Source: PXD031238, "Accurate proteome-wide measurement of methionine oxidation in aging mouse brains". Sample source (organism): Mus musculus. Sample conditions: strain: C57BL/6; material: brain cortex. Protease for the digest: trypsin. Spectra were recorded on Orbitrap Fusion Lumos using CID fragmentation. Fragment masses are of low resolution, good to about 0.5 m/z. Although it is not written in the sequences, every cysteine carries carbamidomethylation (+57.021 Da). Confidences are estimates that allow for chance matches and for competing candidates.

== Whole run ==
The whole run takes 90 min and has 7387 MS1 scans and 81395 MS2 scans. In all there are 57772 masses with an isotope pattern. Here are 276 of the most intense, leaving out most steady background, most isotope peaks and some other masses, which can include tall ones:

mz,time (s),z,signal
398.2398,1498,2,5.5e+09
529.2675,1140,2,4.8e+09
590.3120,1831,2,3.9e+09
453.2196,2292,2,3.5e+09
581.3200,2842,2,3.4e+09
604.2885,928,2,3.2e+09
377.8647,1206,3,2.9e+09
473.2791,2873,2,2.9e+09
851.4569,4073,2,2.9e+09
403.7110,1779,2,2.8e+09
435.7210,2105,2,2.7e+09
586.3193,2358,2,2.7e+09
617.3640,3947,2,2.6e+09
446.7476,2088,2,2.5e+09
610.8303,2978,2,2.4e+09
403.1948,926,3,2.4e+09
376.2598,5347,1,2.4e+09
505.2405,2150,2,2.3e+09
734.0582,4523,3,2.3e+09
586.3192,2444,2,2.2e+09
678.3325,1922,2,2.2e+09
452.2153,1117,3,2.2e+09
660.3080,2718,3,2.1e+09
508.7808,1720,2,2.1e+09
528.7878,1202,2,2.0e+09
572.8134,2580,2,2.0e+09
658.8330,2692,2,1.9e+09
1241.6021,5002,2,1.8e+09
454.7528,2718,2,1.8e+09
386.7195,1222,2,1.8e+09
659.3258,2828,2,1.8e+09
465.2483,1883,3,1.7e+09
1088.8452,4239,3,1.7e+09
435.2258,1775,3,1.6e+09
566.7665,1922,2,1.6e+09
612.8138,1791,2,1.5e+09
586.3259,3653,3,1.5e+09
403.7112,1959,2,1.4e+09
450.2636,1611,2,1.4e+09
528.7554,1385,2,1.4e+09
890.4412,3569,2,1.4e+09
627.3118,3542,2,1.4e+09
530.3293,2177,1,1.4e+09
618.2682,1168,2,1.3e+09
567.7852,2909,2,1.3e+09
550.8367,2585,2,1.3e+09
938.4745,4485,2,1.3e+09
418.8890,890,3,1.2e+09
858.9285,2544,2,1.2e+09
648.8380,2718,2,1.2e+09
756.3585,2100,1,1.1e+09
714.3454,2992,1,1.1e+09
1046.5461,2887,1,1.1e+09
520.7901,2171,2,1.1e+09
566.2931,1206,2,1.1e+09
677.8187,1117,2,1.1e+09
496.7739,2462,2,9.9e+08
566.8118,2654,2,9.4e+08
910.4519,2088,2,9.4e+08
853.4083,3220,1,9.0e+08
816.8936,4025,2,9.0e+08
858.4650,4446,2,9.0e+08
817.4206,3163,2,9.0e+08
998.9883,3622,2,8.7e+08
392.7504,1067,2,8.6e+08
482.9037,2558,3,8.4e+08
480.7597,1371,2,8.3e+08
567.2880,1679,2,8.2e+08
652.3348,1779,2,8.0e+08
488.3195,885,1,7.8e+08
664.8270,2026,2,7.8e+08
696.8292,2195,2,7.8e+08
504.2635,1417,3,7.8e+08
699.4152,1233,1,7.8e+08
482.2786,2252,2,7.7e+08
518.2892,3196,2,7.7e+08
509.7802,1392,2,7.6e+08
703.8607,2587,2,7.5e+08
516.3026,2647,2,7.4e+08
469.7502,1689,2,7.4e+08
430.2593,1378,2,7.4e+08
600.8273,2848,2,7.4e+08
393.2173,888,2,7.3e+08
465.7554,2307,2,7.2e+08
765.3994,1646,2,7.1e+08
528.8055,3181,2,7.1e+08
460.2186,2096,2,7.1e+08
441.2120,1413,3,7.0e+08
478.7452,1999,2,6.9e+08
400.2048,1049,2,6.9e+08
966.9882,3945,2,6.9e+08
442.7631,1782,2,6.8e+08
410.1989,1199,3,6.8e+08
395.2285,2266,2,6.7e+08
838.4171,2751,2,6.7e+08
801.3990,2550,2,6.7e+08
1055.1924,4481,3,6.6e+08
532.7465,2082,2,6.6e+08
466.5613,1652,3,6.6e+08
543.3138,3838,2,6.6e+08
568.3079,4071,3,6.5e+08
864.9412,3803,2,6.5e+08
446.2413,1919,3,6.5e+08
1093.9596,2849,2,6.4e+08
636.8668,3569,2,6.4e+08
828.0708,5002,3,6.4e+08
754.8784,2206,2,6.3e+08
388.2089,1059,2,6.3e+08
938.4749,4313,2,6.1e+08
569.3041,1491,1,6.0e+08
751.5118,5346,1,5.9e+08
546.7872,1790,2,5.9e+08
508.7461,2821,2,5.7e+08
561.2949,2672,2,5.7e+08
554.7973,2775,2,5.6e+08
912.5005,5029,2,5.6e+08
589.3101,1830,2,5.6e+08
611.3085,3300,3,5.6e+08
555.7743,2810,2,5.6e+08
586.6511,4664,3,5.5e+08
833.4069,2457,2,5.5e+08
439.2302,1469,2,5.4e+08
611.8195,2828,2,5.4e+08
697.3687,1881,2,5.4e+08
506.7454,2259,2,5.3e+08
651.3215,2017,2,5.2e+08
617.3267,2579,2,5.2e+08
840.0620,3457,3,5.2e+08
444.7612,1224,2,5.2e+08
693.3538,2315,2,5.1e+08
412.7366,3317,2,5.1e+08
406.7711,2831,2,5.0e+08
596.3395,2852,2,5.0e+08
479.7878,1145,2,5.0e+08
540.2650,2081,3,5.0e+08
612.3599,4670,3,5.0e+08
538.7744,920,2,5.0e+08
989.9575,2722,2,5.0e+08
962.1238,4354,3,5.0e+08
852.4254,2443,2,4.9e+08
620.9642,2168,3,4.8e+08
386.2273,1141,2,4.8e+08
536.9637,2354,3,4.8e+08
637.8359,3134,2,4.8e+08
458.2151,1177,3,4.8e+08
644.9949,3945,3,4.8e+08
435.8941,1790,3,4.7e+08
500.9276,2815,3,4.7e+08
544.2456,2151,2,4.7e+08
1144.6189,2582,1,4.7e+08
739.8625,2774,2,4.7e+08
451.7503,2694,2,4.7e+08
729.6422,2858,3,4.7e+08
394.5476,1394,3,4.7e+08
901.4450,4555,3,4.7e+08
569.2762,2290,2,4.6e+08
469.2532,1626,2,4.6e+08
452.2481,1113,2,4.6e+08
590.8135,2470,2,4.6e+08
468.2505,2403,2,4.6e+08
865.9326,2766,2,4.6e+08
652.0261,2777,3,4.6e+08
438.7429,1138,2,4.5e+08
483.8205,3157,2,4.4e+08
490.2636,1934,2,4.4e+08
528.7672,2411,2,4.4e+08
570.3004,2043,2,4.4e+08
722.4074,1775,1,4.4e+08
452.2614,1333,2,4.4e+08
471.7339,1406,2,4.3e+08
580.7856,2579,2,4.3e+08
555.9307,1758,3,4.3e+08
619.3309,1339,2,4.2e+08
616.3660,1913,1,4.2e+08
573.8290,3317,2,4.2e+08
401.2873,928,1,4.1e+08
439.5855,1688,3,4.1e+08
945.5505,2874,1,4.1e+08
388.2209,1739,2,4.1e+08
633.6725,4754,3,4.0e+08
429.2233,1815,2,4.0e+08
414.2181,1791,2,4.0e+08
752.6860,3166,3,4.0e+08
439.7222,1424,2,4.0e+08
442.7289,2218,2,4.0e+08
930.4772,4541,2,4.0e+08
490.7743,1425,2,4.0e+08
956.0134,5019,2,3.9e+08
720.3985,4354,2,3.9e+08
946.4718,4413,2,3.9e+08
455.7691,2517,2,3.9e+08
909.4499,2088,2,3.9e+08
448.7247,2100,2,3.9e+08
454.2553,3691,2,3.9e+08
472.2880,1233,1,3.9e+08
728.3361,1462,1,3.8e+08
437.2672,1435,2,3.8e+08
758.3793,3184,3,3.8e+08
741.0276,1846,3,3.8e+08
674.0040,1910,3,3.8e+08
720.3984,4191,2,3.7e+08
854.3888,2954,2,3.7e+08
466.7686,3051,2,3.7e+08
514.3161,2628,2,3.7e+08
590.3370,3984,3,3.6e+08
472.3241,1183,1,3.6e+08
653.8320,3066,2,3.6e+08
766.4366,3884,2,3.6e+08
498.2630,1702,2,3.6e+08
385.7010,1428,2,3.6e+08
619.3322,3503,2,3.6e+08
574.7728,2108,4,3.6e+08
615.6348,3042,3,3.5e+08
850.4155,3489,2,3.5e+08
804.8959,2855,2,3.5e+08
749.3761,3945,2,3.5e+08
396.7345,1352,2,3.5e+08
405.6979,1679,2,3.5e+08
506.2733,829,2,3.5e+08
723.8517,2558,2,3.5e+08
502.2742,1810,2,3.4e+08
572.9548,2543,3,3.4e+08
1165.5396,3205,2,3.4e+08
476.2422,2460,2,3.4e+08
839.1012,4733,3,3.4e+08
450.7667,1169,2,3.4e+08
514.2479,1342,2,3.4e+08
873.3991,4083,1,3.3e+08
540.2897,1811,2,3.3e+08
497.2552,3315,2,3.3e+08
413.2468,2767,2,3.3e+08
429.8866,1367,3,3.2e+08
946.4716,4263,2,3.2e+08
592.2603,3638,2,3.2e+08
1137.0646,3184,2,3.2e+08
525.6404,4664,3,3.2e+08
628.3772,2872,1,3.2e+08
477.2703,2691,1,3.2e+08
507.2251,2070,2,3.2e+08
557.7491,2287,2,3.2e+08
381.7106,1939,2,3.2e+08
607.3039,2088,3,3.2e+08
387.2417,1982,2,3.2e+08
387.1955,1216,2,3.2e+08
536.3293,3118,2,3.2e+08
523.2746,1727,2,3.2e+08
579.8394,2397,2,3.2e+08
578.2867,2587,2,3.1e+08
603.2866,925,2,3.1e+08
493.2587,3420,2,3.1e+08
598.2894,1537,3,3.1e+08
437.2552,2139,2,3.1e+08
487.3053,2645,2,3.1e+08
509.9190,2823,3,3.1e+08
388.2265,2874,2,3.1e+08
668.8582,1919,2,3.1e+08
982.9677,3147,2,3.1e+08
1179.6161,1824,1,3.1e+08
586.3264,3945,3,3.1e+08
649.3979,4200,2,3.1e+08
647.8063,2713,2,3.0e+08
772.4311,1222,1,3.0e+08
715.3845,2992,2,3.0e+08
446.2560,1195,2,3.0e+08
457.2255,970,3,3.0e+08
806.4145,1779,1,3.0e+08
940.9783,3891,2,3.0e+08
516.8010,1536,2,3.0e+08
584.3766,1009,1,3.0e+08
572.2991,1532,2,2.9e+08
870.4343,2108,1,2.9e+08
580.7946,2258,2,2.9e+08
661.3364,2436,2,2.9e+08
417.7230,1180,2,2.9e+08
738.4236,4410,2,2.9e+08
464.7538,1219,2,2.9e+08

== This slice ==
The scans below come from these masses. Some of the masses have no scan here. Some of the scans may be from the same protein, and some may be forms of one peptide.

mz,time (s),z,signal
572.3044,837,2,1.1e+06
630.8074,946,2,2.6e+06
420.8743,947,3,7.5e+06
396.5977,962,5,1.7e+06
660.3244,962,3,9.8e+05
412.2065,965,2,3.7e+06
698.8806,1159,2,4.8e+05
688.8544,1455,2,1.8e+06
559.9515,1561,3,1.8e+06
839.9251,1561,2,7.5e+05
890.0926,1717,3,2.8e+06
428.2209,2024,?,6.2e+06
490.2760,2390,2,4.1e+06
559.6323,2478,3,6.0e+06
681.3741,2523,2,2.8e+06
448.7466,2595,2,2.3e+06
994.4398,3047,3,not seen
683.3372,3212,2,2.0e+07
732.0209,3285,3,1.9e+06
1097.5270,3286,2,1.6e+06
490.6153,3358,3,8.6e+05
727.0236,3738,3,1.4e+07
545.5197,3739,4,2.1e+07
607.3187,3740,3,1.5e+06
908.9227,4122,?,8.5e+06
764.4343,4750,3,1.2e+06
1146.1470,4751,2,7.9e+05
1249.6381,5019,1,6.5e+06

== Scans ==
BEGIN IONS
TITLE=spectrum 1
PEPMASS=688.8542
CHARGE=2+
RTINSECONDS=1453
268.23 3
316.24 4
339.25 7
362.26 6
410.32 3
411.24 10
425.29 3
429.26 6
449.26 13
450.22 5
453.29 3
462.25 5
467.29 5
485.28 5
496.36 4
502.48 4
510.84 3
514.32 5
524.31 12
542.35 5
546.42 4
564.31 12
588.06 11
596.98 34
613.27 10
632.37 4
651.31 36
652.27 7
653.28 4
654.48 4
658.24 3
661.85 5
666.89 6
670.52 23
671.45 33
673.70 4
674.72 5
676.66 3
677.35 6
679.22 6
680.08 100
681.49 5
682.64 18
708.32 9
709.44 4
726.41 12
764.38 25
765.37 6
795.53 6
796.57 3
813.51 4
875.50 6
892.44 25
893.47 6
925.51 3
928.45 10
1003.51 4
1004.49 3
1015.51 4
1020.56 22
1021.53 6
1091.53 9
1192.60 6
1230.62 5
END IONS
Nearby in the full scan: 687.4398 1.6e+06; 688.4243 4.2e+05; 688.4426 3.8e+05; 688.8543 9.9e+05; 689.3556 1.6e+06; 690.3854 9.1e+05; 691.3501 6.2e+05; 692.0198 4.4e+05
Peptide candidates: {"LATAQQLSDSSQK": "firm, 99%"}
Protein: Rho GTPase-activating protein 20 (Arhgap20, Q6IFT4)
Annotated peaks:
m/z 362.26: y3+
m/z 449.26: y4+
m/z 564.31: y5+
m/z 651.31: y6+
m/z 764.38: y7+
m/z 892.44: y8+
m/z 1020.56: y9+
m/z 510.84: y9++
m/z 1091.53: y10+
m/z 1192.60: y11+
m/z 596.98: y11++
m/z 632.37: y12++
m/z 485.28: b5+
m/z 613.27: b6+
m/z 726.41: b7+
m/z 813.51: b8+
m/z 928.45: b9+
m/z 1015.51: b10+
m/z 1230.62: b12+
m/z 875.50: y8-NH3+
m/z 1003.51: y9-NH3+
m/z 588.06: y11-H2O++
m/z 268.23: b3-H2O+
m/z 339.25: b4-H2O+
m/z 467.29: b5-H2O+
m/z 708.32: b7-H2O+
m/z 795.53: b8-H2O+
m/z 680.08: precursor-H2O++
m/z 450.22: y4+ 13C
m/z 652.27: y6+ 13C
m/z 765.37: y7+ 13C
m/z 893.47: y8+ 13C
m/z 1004.49: y9-NH3+ 13C
m/z 1021.53: y9+ 13C

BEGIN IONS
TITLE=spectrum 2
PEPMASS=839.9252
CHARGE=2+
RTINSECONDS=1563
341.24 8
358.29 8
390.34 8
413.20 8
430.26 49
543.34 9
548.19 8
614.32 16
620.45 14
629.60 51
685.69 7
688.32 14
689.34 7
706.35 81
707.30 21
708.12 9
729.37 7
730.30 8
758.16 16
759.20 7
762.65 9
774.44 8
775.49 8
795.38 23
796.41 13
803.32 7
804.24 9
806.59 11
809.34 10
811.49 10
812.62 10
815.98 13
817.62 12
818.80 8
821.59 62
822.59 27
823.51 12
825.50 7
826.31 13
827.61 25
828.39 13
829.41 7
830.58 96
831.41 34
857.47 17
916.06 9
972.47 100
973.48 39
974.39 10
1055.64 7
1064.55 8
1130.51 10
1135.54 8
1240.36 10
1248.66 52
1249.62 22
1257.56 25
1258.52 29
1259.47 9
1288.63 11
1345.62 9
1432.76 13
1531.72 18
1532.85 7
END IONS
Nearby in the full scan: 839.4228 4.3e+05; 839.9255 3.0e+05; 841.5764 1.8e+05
Peptide candidates: {"RASDLAGSVDTGSAGSVK as its M+1 isotope": "firm, 99%"}
Protein: Caskin-1 (Caskin1, Q6P9K8)
Annotated peaks:
m/z 390.34: y4+
m/z 548.19: y6+
m/z 706.35: y8+
m/z 821.59: y9+
m/z 1064.55: y12+
m/z 1135.54: y13+
m/z 1248.66: y14+
m/z 430.26: b4+
m/z 543.34: b5+
m/z 614.32: b6+
m/z 857.47: b9+
m/z 972.47: b10+
m/z 1130.51: b12+
m/z 1288.63: b14+
m/z 1345.62: b15+
m/z 1432.76: b16+
m/z 1531.72: b17+
m/z 688.32: y8-H2O+
m/z 803.32: y9-H2O+
m/z 413.20: b4-NH3+
m/z 1055.64: b11-H2O+
m/z 730.30: a8+
m/z 830.58: precursor-H2O++
m/z 707.30: y8+ 13C
m/z 822.59: y9+ 13C
m/z 973.48: b10+ 13C
m/z 1249.62: y14+ 13C
m/z 1532.85: b17+ 13C

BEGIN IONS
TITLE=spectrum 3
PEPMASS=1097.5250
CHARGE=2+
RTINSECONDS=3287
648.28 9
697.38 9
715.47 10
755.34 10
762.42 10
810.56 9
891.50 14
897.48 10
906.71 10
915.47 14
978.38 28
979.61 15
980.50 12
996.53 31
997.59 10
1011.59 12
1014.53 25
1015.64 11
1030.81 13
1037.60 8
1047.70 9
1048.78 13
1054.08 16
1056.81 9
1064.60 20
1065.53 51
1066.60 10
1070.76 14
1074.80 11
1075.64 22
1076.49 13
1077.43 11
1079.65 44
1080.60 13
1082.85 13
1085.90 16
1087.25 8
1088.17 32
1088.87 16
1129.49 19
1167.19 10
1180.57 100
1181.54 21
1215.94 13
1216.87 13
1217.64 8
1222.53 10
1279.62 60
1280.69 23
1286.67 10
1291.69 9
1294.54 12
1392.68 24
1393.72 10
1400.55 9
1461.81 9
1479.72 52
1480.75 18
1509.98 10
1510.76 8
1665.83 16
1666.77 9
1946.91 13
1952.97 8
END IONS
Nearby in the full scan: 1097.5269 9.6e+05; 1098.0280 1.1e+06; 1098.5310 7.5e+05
Peptide candidates: {"IQSEAWSLVDSSENSEAITK": "firm, 99%"}
Protein: Aftiphilin (Aftph, Q80WT5)
Annotated peaks:
m/z 648.28: y6+
m/z 762.42: y7+
m/z 891.50: y8+
m/z 978.38: y9+
m/z 1065.53: y10+
m/z 1180.57: y11+
m/z 1279.62: y12+
m/z 1392.68: y13+
m/z 1479.72: y14+
m/z 1665.83: y15+
m/z 1952.97: y18+
m/z 715.47: b6+
m/z 915.47: b8+
m/z 1014.53: b9+
m/z 1129.49: b10+
m/z 1946.91: b18+
m/z 697.38: b6-H2O+
m/z 897.48: b8-H2O+
m/z 996.53: b9-H2O+
m/z 1286.67: b12-NH3+
m/z 1088.17: precursor-H2O++
m/z 1015.64: b9+ 13C
m/z 1066.60: y10+ 13C
m/z 1181.54: y11+ 13C
m/z 1280.69: y12+ 13C
m/z 1393.72: y13+ 13C
m/z 1480.75: y14+ 13C
m/z 1666.77: y15+ 13C

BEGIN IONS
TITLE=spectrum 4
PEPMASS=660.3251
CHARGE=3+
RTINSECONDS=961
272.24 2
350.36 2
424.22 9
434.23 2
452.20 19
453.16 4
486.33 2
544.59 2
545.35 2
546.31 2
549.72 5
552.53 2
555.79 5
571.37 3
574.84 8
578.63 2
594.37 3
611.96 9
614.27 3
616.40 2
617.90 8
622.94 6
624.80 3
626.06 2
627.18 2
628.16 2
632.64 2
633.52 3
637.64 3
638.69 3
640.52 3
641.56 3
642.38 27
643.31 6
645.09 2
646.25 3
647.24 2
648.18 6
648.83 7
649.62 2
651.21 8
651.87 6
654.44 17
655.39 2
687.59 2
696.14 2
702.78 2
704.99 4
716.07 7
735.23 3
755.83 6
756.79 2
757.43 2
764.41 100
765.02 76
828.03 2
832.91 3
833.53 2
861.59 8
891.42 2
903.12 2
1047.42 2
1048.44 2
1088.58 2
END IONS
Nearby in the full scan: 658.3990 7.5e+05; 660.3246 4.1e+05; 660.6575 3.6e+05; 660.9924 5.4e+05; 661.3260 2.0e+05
Peptide candidates: {"GAEGHPGERPPHSVPNNAR": "firm, 99%"}
Protein: N-alpha-acetyltransferase 30 (Naa30, Q8CES0)
Annotated peaks:
m/z 571.37: y5+
m/z 757.43: y7+
m/z 1088.58: y10+
m/z 622.94: y11++
m/z 716.07: y13++
m/z 764.41: y14++
m/z 832.91: y15++
m/z 861.59: y16++
m/z 452.20: b5+
m/z 735.23: b8+
m/z 891.42: b9+
m/z 611.96: b12++
m/z 704.99: b14++
m/z 424.22: a5+
m/z 654.44: precursor-H2O+++
m/z 453.16: b5+ 13C

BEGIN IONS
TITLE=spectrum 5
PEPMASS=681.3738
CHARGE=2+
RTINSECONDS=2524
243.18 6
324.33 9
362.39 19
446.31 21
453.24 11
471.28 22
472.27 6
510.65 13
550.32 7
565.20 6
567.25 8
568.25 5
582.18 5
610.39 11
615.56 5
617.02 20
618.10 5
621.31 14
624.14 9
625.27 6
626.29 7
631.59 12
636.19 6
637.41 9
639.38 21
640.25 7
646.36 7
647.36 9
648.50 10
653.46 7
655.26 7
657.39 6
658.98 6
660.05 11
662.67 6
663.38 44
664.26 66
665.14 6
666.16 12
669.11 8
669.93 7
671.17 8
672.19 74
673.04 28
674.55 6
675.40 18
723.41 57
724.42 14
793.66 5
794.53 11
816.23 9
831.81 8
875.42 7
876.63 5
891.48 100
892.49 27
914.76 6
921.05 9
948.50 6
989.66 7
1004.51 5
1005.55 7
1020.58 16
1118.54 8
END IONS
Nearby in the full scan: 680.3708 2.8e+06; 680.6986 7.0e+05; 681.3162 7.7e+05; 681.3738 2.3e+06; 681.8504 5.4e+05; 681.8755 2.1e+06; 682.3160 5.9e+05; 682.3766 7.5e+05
Peptide candidates: {"ELVEPAPPGPLSR": "firm, 99%"}
Protein: Ankyrin repeat domain-containing protein 34B (Ankrd34b, Q3UUF8)
Annotated peaks:
m/z 472.27: y4+
m/z 626.29: y6+
m/z 723.41: y7+
m/z 362.39: y7++
m/z 794.53: y8+
m/z 891.48: y9+
m/z 446.31: y9++
m/z 1020.58: y10+
m/z 617.02: y12++
m/z 243.18: b2+
m/z 471.28: b4+
m/z 639.38: b6+
m/z 324.33: b3-H2O+
m/z 453.24: b4-H2O+
m/z 550.32: b5-H2O+
m/z 621.31: b6-H2O+
m/z 672.19: precursor-H2O++
m/z 640.25: b6+ 13C
m/z 724.42: y7+ 13C
m/z 892.49: y9+ 13C

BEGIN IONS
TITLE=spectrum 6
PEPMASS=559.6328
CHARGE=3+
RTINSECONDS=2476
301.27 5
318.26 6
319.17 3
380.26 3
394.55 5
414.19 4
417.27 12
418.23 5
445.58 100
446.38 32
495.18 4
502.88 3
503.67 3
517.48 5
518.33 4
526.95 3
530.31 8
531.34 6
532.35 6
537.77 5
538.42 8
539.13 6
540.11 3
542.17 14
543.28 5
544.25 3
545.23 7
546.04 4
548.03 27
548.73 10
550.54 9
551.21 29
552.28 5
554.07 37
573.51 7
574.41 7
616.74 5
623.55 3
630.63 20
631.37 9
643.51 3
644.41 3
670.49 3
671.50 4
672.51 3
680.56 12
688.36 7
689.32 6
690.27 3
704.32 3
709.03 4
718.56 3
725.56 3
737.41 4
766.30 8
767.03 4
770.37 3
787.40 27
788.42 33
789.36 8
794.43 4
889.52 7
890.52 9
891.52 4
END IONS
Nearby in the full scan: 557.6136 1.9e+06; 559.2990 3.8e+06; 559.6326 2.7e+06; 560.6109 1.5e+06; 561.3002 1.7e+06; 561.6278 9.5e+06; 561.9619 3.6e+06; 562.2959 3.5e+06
Peptide candidates: {"TQ[Deamidated]SKPFSIQELELR": "good, 90%"}
Protein: Nuclear receptor corepressor 2 (Ncor2, Q9WU42)
Annotated peaks:
m/z 417.27: y3+
m/z 530.31: y4+
m/z 787.40: y6+
m/z 680.56: y11++
m/z 788.42: y13++
m/z 890.52: b8+
m/z 445.58: b8++
m/z 770.37: y6-NH3+
m/z 891.52: b8+ 13C

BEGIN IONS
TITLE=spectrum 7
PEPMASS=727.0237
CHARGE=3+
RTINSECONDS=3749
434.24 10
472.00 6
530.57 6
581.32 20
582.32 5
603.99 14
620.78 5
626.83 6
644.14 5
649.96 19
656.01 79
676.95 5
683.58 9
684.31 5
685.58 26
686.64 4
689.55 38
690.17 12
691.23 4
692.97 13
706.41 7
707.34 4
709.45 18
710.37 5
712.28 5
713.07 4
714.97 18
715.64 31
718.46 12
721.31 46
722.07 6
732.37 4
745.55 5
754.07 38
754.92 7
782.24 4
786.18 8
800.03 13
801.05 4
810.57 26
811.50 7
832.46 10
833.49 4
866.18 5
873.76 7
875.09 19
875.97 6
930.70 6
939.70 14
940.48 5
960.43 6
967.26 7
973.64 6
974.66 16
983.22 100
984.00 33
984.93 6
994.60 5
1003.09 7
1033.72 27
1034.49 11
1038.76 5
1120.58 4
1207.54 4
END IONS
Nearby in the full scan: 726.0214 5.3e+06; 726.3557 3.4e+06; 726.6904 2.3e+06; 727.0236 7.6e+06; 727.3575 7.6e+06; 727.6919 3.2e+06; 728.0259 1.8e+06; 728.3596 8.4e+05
Peptide candidates: {"ITSEELHYFVQNHFTSAR": "firm, 99%"}
Protein: Cytochrome b-c1 complex subunit 2, mitochondrial (Uqcrc2, Q9DB77)
Annotated peaks:
m/z 434.24: y4+
m/z 581.32: y5+
m/z 718.46: y6+
m/z 832.46: y7+
m/z 960.43: y8+
m/z 603.99: y10++
m/z 685.58: y11++
m/z 754.07: y12++
m/z 875.09: y14++
m/z 939.70: y15++
m/z 983.22: y16++
m/z 656.01: y16+++
m/z 1033.72: y17++
m/z 689.55: y17+++
m/z 973.64: b8+
m/z 1120.58: b9+
m/z 800.03: b13++
m/z 1003.09: b17++
m/z 810.57: y13++ or b7+
m/z 721.31: precursor-H2O+++
m/z 582.32: y5+ 13C
m/z 833.49: y7+ 13C

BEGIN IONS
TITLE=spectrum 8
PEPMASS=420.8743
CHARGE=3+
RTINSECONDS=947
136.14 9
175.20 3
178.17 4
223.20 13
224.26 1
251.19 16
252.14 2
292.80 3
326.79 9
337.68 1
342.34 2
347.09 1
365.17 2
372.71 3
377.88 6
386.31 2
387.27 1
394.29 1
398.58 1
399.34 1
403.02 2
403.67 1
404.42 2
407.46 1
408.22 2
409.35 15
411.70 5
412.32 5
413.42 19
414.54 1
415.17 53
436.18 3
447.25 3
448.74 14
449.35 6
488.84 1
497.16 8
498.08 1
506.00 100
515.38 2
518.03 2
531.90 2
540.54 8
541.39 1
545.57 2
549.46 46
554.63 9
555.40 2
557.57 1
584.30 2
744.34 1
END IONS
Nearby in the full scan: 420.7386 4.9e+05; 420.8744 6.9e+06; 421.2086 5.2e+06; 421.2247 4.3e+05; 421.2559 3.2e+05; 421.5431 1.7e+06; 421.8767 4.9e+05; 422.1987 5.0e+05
Peptide candidates: {"YSNAAAVHSANR": "firm, 99%"}
Protein: Transmembrane protein 163 (Tmem163, Q8C996)
Annotated peaks:
m/z 175.20: y1+
m/z 447.25: y4+
m/z 584.30: y5+
m/z 292.80: y5++
m/z 377.88: y7++
m/z 413.42: y8++
m/z 448.74: y9++
m/z 506.00: y10++
m/z 549.46: y11++
m/z 251.19: b2+
m/z 436.18: b4+
m/z 404.42: y8-H2O++
m/z 540.54: y11-H2O++
m/z 223.20: a2+
m/z 415.17: precursor-H2O+++
m/z 136.14: imm(Y)

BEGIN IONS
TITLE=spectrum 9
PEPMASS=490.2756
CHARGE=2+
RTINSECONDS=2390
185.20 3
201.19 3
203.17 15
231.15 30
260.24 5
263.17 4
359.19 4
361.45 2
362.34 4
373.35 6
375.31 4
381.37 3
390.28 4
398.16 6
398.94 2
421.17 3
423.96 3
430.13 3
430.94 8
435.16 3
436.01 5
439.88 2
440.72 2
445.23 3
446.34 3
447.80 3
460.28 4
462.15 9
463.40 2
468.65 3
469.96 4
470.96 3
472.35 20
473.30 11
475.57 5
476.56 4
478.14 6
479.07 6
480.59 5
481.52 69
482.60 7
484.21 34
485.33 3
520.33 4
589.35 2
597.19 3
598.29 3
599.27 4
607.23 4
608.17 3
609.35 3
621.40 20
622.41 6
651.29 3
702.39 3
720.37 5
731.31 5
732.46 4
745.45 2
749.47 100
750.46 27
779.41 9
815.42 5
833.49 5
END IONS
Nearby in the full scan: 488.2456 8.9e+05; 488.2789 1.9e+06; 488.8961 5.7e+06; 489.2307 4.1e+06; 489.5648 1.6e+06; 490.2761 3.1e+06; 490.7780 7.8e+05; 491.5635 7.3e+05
Peptide candidates: {"TEQTFILK": "firm, 99%"}
Protein: Ribosomal protein S6 kinase delta-1 (Rps6kc1, Q8BLK9)
Annotated peaks:
m/z 260.24: y2+
m/z 373.35: y3+
m/z 520.33: y4+
m/z 621.40: y5+
m/z 749.47: y6+
m/z 231.15: b2+
m/z 359.19: b3+
m/z 460.28: b4+
m/z 607.23: b5+
m/z 720.37: b6+
m/z 833.49: b7+
m/z 430.94: y7-H2O++
m/z 589.35: b5-H2O+
m/z 702.39: b6-H2O+
m/z 815.42: b7-H2O+
m/z 203.17: a2+
m/z 481.52: precursor-H2O++
m/z 622.41: y5+ 13C
m/z 750.46: y6+ 13C

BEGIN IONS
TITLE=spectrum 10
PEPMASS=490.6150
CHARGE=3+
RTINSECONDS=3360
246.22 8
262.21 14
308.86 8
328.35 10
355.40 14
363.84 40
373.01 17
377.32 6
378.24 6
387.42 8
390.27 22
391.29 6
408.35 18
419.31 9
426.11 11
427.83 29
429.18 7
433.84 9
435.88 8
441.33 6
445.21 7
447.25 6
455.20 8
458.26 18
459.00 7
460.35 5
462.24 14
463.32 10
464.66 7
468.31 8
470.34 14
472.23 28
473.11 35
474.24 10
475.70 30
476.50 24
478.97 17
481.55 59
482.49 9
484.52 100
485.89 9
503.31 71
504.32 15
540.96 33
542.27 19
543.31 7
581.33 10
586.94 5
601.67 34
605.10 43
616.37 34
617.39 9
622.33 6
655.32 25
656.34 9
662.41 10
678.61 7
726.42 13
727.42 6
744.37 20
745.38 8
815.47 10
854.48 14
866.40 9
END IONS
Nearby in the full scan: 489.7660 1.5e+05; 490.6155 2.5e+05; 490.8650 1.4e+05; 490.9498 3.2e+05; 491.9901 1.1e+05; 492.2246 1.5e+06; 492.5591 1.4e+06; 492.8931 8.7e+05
Peptide candidates: {"KDNALLAQLIQDK": "firm, 99%"}
Protein: Syntaxin-binding protein 1 (Stxbp1, O08599)
Annotated peaks:
m/z 262.21: y2+
m/z 390.27: y3+
m/z 503.31: y4+
m/z 616.37: y5+
m/z 308.86: y5++
m/z 744.37: y6+
m/z 373.01: y6++
m/z 815.47: y7+
m/z 408.35: y7++
m/z 429.18: b4+
m/z 542.27: b5+
m/z 655.32: b6+
m/z 328.35: b6++
m/z 726.42: b7+
m/z 363.84: b7++
m/z 854.48: b8+
m/z 427.83: b8++
m/z 484.52: b9++
m/z 540.96: b10++
m/z 605.10: b11++
m/z 662.41: b12++ or y12-H2O++
m/z 391.29: y3+ 13C
m/z 504.32: y4+ 13C
m/z 543.31: b5+ 13C
m/z 617.39: y5+ 13C
m/z 656.34: b6+ 13C
m/z 745.38: y6+ 13C

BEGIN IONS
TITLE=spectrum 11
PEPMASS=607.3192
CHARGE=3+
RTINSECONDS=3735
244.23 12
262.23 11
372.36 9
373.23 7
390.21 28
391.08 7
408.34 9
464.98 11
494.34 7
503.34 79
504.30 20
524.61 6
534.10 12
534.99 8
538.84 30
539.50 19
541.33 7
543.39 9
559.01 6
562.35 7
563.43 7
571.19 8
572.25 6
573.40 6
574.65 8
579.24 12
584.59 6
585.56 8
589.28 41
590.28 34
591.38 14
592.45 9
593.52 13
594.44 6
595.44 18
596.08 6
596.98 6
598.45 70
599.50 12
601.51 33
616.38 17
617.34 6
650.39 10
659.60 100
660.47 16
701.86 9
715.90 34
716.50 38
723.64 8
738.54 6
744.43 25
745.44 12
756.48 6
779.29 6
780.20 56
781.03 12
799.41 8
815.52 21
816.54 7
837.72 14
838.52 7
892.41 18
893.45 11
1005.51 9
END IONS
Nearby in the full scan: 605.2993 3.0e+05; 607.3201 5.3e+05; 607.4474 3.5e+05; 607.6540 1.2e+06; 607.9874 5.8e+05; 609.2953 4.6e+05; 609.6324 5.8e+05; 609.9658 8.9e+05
Against scan 10, this peptide measures about 350.11 Da heavier. The peaks in common include that scan's y2+, y3+, y4+, y5+, y6+, y7+ and y7++. Shifted by that mass, divided by the ion's charge: that scan's b4+ to 779.29 (b7+ here), b5+ to 892.41 (b8+ here), b6+ to 1005.51 (b9+ here), b7++ to 538.84 (b10++ here), b9++ to 659.60 (b12++ here).
Peptide candidates: {"GEYKDN[Deamidated]ALLAQLIQDK": "good, 85%"}
Protein: Syntaxin-binding protein 1 (Stxbp1, O08599)
Annotated peaks:
m/z 262.23: y2+
m/z 390.21: y3+
m/z 503.34: y4+
m/z 616.38: y5+
m/z 744.43: y6+
m/z 815.52: y7+
m/z 408.34: y7++
m/z 464.98: y8++
m/z 779.29: b7+
m/z 892.41: b8+
m/z 1005.51: b9+
m/z 538.84: b10++
m/z 659.60: b12++
m/z 715.90: b13++
m/z 780.20: b14++
m/z 837.72: b15++
m/z 494.34: b9-H2O++
m/z 650.39: b12-H2O++
m/z 601.51: precursor-H2O+++
m/z 391.08: y3+ 13C
m/z 504.30: y4+ 13C
m/z 617.34: y5+ 13C
m/z 745.44: y6+ 13C
m/z 816.54: y7+ 13C
m/z 893.45: b8+ 13C

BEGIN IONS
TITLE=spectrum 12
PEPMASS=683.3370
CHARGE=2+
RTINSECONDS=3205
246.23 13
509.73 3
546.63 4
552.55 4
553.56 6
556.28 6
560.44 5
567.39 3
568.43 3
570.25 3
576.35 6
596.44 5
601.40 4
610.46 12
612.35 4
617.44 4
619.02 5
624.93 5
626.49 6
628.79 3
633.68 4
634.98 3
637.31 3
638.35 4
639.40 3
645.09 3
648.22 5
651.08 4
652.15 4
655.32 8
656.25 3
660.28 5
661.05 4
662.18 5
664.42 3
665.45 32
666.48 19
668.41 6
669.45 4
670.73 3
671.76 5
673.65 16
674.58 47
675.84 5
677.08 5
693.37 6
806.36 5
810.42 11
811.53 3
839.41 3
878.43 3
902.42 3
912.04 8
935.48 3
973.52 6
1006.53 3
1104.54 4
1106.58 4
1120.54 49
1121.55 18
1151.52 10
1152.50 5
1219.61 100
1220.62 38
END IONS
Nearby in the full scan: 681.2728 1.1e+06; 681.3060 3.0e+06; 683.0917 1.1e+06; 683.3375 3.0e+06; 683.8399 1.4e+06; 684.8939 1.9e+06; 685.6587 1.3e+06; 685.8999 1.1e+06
Compared with scan 7, the neutral mass is about 813.39 Da lighter. Shared peaks include that scan's b8+ and b9+. Moved by the same mass, divided by the ion's charge: that scan's y16++ to 576.35 (y9++ here).
Peptide candidates: {"ITSEELHYFVQ": "firm, 99%"}
Protein: Cytochrome b-c1 complex subunit 2, mitochondrial (Uqcrc2, Q9DB77)
Annotated peaks:
m/z 246.23: y2+
m/z 556.28: y4+
m/z 693.37: y5+
m/z 806.36: y6+
m/z 935.48: y7+
m/z 1151.52: y9+
m/z 576.35: y9++
m/z 810.42: b7+
m/z 973.52: b8+
m/z 1120.54: b9+
m/z 1219.61: b10+
m/z 610.46: b10++
m/z 655.32: b6-H2O+
m/z 674.58: precursor-H2O++
m/z 656.25: b6-H2O+ 13C
m/z 811.53: b7+ 13C
m/z 1121.55: b9+ 13C
m/z 1152.50: y9+ 13C
m/z 1220.62: b10+ 13C

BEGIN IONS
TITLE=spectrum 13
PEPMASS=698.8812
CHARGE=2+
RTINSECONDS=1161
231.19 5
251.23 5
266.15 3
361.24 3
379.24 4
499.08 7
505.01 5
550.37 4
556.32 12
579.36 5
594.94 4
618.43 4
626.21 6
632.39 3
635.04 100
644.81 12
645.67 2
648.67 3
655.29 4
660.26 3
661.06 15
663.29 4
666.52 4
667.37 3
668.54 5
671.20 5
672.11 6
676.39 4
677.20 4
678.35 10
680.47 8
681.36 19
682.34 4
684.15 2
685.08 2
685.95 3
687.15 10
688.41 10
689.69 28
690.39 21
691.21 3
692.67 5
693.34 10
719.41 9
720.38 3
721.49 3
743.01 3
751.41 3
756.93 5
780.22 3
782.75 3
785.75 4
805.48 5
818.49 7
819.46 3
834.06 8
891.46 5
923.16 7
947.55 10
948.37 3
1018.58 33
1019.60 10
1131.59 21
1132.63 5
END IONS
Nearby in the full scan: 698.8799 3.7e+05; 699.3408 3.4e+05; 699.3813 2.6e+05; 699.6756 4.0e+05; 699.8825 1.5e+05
Peptide candidates: {"KHIAEVSQEVTR": "firm, 99%"}
Protein: Syntaxin-binding protein 1 (Stxbp1, O08599)
Annotated peaks:
m/z 632.39: y5+
m/z 719.41: y6+
m/z 818.49: y7+
m/z 947.55: y8+
m/z 1018.58: y9+
m/z 1131.59: y10+
m/z 635.04: y11++
m/z 266.15: b2+
m/z 379.24: b3+
m/z 579.36: b5+
m/z 678.35: b6+
m/z 361.24: b3-H2O+
m/z 689.69: precursor-H2O++
m/z 720.38: y6+ 13C
m/z 819.46: y7+ 13C
m/z 948.37: y8+ 13C
m/z 1019.60: y9+ 13C
m/z 1132.63: y10+ 13C

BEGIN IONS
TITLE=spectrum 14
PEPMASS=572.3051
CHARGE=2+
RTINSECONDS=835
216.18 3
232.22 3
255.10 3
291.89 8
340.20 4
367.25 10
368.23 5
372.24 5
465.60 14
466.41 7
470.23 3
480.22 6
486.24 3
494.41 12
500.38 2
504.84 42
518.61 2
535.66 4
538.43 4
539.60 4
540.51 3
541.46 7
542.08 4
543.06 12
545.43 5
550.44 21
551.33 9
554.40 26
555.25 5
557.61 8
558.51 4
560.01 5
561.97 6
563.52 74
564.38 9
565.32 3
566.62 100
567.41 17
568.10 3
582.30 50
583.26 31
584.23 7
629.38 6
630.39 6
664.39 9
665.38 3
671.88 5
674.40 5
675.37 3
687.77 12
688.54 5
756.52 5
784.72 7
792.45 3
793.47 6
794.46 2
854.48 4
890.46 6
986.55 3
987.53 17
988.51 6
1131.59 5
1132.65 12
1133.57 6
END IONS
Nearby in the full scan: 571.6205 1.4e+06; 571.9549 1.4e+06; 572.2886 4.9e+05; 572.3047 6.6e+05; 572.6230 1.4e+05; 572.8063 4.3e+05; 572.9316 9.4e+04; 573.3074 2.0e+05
Peptide candidates: {"RPPEGHPTPR": "tentative, 60%"}
Protein: Caskin-1 (Caskin1, Q6P9K8), if the peptide is right
Annotated peaks:
m/z 470.23: y4+
m/z 664.39: y6+
m/z 793.47: y7+
m/z 890.46: y8+
m/z 987.53: y9+
m/z 494.41: y9++
m/z 480.22: b4+
m/z 674.40: b6+
m/z 255.10: y2-NH3+
m/z 854.48: b8-H2O+
m/z 563.52: precursor-H2O++
m/z 665.38: y6+ 13C
m/z 675.37: b6+ 13C
m/z 794.46: y7+ 13C
m/z 988.51: y9+ 13C

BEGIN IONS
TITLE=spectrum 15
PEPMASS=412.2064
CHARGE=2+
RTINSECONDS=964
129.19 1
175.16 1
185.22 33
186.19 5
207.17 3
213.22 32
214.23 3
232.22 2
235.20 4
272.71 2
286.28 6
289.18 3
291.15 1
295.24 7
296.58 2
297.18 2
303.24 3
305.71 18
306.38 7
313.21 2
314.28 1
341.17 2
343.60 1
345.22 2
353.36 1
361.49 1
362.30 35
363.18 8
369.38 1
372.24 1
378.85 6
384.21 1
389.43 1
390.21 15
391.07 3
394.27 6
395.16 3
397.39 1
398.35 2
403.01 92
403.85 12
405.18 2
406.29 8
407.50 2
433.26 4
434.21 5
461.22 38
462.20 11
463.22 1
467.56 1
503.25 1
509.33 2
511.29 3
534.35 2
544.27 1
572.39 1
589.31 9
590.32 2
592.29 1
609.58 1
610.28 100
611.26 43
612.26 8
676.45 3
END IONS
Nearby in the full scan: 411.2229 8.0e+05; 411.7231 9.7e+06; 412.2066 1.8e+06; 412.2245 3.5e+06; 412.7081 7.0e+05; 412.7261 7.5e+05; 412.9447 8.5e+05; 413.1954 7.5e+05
Peptide candidates: {"FSQASAGR": "firm, 99%"}
Protein: Ribosomal protein S6 kinase delta-1 (Rps6kc1, Q8BLK9)
Annotated peaks:
m/z 232.22: y2+
m/z 303.24: y3+
m/z 390.21: y4+
m/z 461.22: y5+
m/z 589.31: y6+
m/z 295.24: y6++
m/z 676.45: y7+
m/z 235.20: b2+
m/z 363.18: b3+
m/z 434.21: b4+
m/z 207.17: a2+
m/z 406.29: a4+
m/z 403.01: precursor-H2O++
m/z 391.07: y4+ 13C
m/z 462.20: y5+ 13C
m/z 590.32: y6+ 13C

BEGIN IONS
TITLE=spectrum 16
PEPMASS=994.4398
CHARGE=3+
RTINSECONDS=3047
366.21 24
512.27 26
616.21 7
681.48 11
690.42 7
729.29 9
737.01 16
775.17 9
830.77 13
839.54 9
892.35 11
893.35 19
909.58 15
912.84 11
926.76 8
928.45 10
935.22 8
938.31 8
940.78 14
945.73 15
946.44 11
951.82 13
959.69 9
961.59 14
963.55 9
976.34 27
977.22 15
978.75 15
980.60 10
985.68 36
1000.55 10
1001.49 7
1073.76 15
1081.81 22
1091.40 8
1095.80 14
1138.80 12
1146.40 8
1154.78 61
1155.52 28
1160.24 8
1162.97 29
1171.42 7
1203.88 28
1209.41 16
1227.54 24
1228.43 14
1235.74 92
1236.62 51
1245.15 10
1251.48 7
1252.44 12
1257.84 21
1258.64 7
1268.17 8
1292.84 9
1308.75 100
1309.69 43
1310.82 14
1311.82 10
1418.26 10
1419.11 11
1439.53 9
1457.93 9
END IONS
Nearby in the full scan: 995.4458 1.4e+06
Peptide candidates: {"SSSTDPPQCTHSEDSLPSAAFYGPLDSK": "speculative, 30%"}
Annotated peaks:
m/z 616.21: y6+
m/z 892.35: y17++
m/z 1091.40: y20++
m/z 1418.26: b27++
m/z 1146.40: y21-H2O++
m/z 1251.48: b24-H2O++
m/z 1155.52: y11+ or y21++
m/z 1252.44: y12+ or y23++

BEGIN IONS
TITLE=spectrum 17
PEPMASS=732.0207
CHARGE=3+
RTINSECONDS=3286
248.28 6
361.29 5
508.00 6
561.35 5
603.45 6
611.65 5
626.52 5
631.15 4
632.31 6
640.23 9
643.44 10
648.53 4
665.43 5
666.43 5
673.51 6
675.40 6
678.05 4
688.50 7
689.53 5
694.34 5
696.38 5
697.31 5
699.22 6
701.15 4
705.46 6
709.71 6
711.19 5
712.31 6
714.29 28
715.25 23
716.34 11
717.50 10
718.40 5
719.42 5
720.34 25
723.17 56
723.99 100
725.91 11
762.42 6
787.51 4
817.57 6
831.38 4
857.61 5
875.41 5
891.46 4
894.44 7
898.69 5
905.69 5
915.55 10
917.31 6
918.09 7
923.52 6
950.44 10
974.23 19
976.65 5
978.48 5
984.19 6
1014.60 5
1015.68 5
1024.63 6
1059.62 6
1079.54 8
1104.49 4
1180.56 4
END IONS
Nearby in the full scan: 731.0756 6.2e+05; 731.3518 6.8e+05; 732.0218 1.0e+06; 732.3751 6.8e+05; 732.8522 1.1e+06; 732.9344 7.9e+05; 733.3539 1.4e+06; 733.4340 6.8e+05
The same neutral mass as scan 3, in a different charge state and at about the same time. Shared peaks include that scan's b8+, b9+, y6+, y7+, y8+, y9+ and y11+.
Peptide candidates: {"IQSEAWSLVDSSENSEAITK": "firm, 99%"}
Protein: Aftiphilin (Aftph, Q80WT5)
Annotated peaks:
m/z 248.28: y2+
m/z 361.29: y3+
m/z 561.35: y5+
m/z 648.53: y6+
m/z 762.42: y7+
m/z 891.46: y8+
m/z 978.48: y9+
m/z 1180.56: y11+
m/z 640.23: y12++
m/z 915.55: b8+
m/z 1014.60: b9+
m/z 974.23: b18++
m/z 1024.63: b19++
m/z 643.44: b12-H2O++

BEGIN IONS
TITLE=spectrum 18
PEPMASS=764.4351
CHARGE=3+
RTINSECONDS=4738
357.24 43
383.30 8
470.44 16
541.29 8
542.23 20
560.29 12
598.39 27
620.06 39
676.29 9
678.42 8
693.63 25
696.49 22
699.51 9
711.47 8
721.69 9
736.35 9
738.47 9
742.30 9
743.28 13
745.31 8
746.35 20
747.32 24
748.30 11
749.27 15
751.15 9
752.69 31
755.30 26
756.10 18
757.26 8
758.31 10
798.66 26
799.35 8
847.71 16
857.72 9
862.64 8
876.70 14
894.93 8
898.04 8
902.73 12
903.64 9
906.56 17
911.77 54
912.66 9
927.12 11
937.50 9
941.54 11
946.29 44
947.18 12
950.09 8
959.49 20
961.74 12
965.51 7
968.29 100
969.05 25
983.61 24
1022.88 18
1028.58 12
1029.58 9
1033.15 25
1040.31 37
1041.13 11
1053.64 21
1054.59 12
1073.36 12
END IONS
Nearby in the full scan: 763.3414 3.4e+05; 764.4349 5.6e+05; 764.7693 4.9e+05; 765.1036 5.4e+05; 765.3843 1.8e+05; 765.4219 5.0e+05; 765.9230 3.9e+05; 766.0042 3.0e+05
Peptide candidates: {"VISTPPTPIFPISDDIGAIPIK": "firm, 99%"}
Protein: Receptor-type tyrosine-protein phosphatase zeta (Ptprz1, B9EKR1)
Annotated peaks:
m/z 357.24: y3+
m/z 470.44: y4+
m/z 541.29: y5+
m/z 598.39: y6+
m/z 711.47: y7+
m/z 941.54: y9+
m/z 1028.58: y10+
m/z 620.06: y12++
m/z 693.63: y13++
m/z 798.66: y15++
m/z 946.29: y18++
m/z 1040.31: y20++
m/z 696.49: b7+
m/z 906.56: b9+
m/z 1053.64: b10+
m/z 847.71: b16++
m/z 911.77: b18++
m/z 968.29: b19++
m/z 1073.36: b21++
m/z 383.30: b4-H2O+
m/z 678.42: b7-H2O+
m/z 1029.58: y10+ 13C
m/z 1054.59: b10+ 13C

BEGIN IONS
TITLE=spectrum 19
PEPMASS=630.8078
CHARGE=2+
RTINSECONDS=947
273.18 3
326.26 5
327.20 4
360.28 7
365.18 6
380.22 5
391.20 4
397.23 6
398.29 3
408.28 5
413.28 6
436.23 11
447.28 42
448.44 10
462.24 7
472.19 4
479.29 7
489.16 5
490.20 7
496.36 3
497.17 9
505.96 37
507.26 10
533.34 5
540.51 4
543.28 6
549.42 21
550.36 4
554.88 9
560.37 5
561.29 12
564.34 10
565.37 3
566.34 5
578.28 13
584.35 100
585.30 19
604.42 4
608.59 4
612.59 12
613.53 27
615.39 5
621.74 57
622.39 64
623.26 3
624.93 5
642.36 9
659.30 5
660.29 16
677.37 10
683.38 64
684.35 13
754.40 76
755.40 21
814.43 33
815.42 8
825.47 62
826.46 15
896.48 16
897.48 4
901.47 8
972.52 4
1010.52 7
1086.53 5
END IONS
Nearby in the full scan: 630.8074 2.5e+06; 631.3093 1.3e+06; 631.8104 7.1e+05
The same neutral mass as scan 8, in a different charge state and at about the same time. The peaks in common include that scan's b4+, y4+, y5+, y8++, y10++ and y11++.
Peptide candidates: {"YSNAAAVHSANR": "firm, 99%"}
Protein: Transmembrane protein 163 (Tmem163, Q8C996)
Annotated peaks:
m/z 360.28: y3+
m/z 447.28: y4+
m/z 584.35: y5+
m/z 683.38: y6+
m/z 754.40: y7+
m/z 825.47: y8+
m/z 413.28: y8++
m/z 896.48: y9+
m/z 1010.52: y10+
m/z 505.96: y10++
m/z 549.42: y11++
m/z 365.18: b3+
m/z 436.23: b4+
m/z 507.26: b5+
m/z 578.28: b6+
m/z 677.37: b7+
m/z 814.43: b8+
m/z 901.47: b9+
m/z 972.52: b10+
m/z 1086.53: b11+
m/z 566.34: y5-H2O+
m/z 489.16: b5-H2O+
m/z 490.20: b5-NH3+
m/z 560.37: b6-H2O+
m/z 561.29: b6-NH3+
m/z 659.30: b7-H2O+
m/z 660.29: b7-NH3+
m/z 408.28: a4+
m/z 479.29: a5+
m/z 621.74: precursor-H2O++
m/z 448.44: y4+ 13C
m/z 585.30: y5+ 13C
m/z 684.35: y6+ 13C
m/z 755.40: y7+ 13C
m/z 815.42: b8+ 13C
m/z 826.46: y8+ 13C
m/z 897.48: y9+ 13C

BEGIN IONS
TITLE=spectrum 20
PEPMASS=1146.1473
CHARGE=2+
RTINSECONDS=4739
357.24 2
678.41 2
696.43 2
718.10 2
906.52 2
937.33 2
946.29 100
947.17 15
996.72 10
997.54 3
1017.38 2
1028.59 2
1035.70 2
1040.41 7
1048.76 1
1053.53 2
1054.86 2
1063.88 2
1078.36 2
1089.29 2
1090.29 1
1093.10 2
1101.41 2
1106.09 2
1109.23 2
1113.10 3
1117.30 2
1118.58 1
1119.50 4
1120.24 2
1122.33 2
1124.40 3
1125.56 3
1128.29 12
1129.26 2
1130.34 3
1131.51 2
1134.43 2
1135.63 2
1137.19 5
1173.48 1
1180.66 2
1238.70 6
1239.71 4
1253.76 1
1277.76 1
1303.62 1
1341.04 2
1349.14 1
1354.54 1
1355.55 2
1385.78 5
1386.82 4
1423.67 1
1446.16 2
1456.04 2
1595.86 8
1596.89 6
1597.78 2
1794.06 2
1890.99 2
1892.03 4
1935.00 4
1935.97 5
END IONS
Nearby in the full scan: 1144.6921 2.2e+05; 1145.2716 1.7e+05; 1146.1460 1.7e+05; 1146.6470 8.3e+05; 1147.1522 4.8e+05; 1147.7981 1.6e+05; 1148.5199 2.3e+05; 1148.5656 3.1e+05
Same neutral mass as scan 18, at another charge and at about the same time. Shared peaks include that scan's b7+, b10+, y3+, y10+ and y18++.
Peptide candidates: {"VISTPPTPIFPISDDIGAIPIK": "good, 90%"}
Protein: Receptor-type tyrosine-protein phosphatase zeta (Ptprz1, B9EKR1)
Annotated peaks:
m/z 357.24: y3+
m/z 1028.59: y10+
m/z 1238.70: y12+
m/z 1385.78: y13+
m/z 1595.86: y15+
m/z 1890.99: y18+
m/z 946.29: y18++
m/z 996.72: y19++
m/z 696.43: b7+
m/z 1053.53: b10+
m/z 1935.00: b19+
m/z 678.41: b7-H2O+
m/z 1137.19: precursor-H2O++
m/z 1239.71: y12+ 13C
m/z 1386.82: y13+ 13C
m/z 1596.89: y15+ 13C
m/z 1935.97: b19+ 13C

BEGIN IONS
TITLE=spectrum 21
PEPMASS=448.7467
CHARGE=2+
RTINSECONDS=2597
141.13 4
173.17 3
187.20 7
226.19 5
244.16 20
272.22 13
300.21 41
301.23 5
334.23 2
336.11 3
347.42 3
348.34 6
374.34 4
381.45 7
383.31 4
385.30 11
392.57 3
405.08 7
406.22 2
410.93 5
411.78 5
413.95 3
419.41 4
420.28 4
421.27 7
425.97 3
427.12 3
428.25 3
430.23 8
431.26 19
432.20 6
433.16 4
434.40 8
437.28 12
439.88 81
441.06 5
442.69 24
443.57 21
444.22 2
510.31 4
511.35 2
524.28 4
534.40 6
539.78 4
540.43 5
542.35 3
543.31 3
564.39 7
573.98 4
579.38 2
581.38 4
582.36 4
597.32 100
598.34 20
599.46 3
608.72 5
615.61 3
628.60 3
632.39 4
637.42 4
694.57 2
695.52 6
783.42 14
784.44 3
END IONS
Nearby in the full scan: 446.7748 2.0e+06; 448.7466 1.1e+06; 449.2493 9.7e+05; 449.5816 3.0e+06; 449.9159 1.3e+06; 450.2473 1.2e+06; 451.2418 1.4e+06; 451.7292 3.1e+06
Peptide candidates: {"LWSYISK": "good, 90%"}
Protein: Ribosomal protein S6 kinase delta-1 (Rps6kc1, Q8BLK9)
Annotated peaks:
m/z 510.31: y4+
m/z 597.32: y5+
m/z 783.42: y6+
m/z 300.21: b2+
m/z 579.38: y5-H2O+
m/z 272.22: a2+
m/z 439.88: precursor-H2O++
m/z 598.34: y5+ 13C
m/z 784.44: y6+ 13C

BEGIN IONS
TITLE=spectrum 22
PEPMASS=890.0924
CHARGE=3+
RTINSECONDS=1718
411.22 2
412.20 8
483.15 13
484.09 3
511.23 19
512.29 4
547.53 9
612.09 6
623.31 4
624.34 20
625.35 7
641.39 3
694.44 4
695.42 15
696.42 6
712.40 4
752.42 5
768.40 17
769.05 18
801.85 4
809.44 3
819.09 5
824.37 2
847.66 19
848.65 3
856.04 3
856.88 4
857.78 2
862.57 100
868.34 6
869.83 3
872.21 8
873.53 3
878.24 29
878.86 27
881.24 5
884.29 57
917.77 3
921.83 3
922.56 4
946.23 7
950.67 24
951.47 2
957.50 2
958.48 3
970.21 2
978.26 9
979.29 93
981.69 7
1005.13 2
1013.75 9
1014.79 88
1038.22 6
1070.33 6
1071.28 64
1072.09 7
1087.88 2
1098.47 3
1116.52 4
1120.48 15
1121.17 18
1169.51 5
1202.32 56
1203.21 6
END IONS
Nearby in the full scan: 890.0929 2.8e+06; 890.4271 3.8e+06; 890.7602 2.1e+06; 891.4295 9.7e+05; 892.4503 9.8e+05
Peptide candidates: {"QHYVLAGGM[Oxidation]GTPSEEEPSRPSPAPR as its M+2 isotope": "good, 90%"}
Protein: Huntingtin-interacting protein 1-related protein (Hip1r, Q9JKY5)
Annotated peaks:
m/z 624.34: y6+
m/z 483.15: y9++
m/z 547.53: y10++
m/z 768.40: y14++
m/z 819.09: y15++
m/z 847.66: y16++
m/z 978.26: y19++
m/z 1013.75: y20++
m/z 641.39: b5+
m/z 712.40: b6+
m/z 411.22: b3-H2O+
m/z 412.20: b3-NH3+
m/z 511.23: b4-NH3+
m/z 623.31: b5-H2O+
m/z 694.44: b6-H2O+
m/z 695.42: b6-NH3+
m/z 752.42: b7-NH3+
m/z 809.44: b8-NH3+
m/z 512.29: b4-NH3+ 13C
m/z 625.35: y6+ 13C
m/z 696.42: b6-NH3+ 13C

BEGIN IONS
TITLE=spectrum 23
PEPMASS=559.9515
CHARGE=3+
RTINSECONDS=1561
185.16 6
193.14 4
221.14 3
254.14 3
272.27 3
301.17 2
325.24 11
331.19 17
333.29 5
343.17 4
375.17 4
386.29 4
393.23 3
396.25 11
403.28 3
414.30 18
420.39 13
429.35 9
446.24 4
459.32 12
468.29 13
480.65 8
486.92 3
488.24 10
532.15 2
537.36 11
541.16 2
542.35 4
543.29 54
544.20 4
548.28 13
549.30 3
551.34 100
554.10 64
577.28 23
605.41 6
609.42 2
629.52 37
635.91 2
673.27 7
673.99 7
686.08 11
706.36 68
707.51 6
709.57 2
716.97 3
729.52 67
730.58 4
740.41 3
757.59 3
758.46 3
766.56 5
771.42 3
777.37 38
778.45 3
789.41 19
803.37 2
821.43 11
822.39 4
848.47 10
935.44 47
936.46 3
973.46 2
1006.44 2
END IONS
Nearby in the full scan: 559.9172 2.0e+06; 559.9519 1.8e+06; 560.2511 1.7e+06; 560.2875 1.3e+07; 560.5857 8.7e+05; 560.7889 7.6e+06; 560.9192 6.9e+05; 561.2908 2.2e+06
Peptide candidates: {"RASDLAGSVDTGSAGSVK": "firm, 99%"}
Protein: Caskin-1 (Caskin1, Q6P9K8)
Annotated peaks:
m/z 333.29: y3+
m/z 548.28: y6+
m/z 605.41: y7+
m/z 706.36: y8+
m/z 821.43: y9+
m/z 543.29: b5+
m/z 429.35: b9++
m/z 486.92: b10++
m/z 537.36: b11++
m/z 609.42: b13++
m/z 766.56: b17++
m/z 740.41: b8-H2O+
m/z 420.39: b9-H2O++
m/z 554.10: precursor-H2O+++
m/z 544.20: b5+ 13C
m/z 549.30: y6+ 13C
m/z 707.51: y8+ 13C
m/z 822.39: y9+ 13C

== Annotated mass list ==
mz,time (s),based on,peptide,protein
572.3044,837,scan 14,RPPEGHPTPR (uncertain),"Caskin1, if the peptide is right"
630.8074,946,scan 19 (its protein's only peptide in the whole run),YSNAAAVHSANR,Tmem163 (rests on one peptide)
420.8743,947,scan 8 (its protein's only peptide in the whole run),YSNAAAVHSANR,Tmem163 (rests on one peptide)
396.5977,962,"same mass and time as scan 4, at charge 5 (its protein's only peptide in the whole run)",GAEGHPGERPPHSVPNNAR,Naa30 (rests on one peptide)
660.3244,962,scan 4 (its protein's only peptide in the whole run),GAEGHPGERPPHSVPNNAR,Naa30 (rests on one peptide)
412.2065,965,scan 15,FSQASAGR,Rps6kc1
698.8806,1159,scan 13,KHIAEVSQEVTR,Stxbp1
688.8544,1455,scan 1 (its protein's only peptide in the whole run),LATAQQLSDSSQK,Arhgap20 (rests on one peptide)
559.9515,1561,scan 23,RASDLAGSVDTGSAGSVK,Caskin1
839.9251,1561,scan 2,RASDLAGSVDTGSAGSVK as its M+1 isotope,Caskin1
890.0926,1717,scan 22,QHYVLAGGM[Oxidation]GTPSEEEPSRPSPAPR as its M+2 isotope,Hip1r
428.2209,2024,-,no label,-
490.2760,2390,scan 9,TEQTFILK,Rps6kc1
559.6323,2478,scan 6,TQ[Deamidated]SKPFSIQELELR,Ncor2
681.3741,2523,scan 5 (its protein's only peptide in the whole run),ELVEPAPPGPLSR,Ankrd34b (rests on one peptide)
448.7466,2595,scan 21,LWSYISK,Rps6kc1
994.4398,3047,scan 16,SSSTDPPQCTHSEDSLPSAAFYGPLDSK (only a guess),-
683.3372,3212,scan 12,ITSEELHYFVQ,Uqcrc2
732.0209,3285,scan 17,IQSEAWSLVDSSENSEAITK,Aftph
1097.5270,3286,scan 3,IQSEAWSLVDSSENSEAITK,Aftph
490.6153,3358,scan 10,KDNALLAQLIQDK,Stxbp1
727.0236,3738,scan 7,ITSEELHYFVQNHFTSAR,Uqcrc2
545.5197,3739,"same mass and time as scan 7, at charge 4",ITSEELHYFVQNHFTSAR,Uqcrc2
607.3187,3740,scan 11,GEYKDN[Deamidated]ALLAQLIQDK,Stxbp1
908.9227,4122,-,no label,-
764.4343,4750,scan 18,VISTPPTPIFPISDDIGAIPIK,Ptprz1
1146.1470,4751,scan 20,VISTPPTPIFPISDDIGAIPIK,Ptprz1
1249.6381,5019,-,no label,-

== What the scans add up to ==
- Scans 7 and 12: 2 peptides of Cytochrome b-c1 complex subunit 2, mitochondrial (Uqcrc2, Q9DB77). These scans cover residues 200-217 of its 453 residues.
- Scans 9, 15 and 21: 3 peptides of Ribosomal protein S6 kinase delta-1 (Rps6kc1, Q8BLK9). These scans cover residues 356-363, 411-417 and 706-713 of its 1056 residues.
- Scans 10, 11 and 13: 3 peptides of Syntaxin-binding protein 1 (Stxbp1, O08599). These scans cover residues 193-208 and 294-305 of its 594 residues.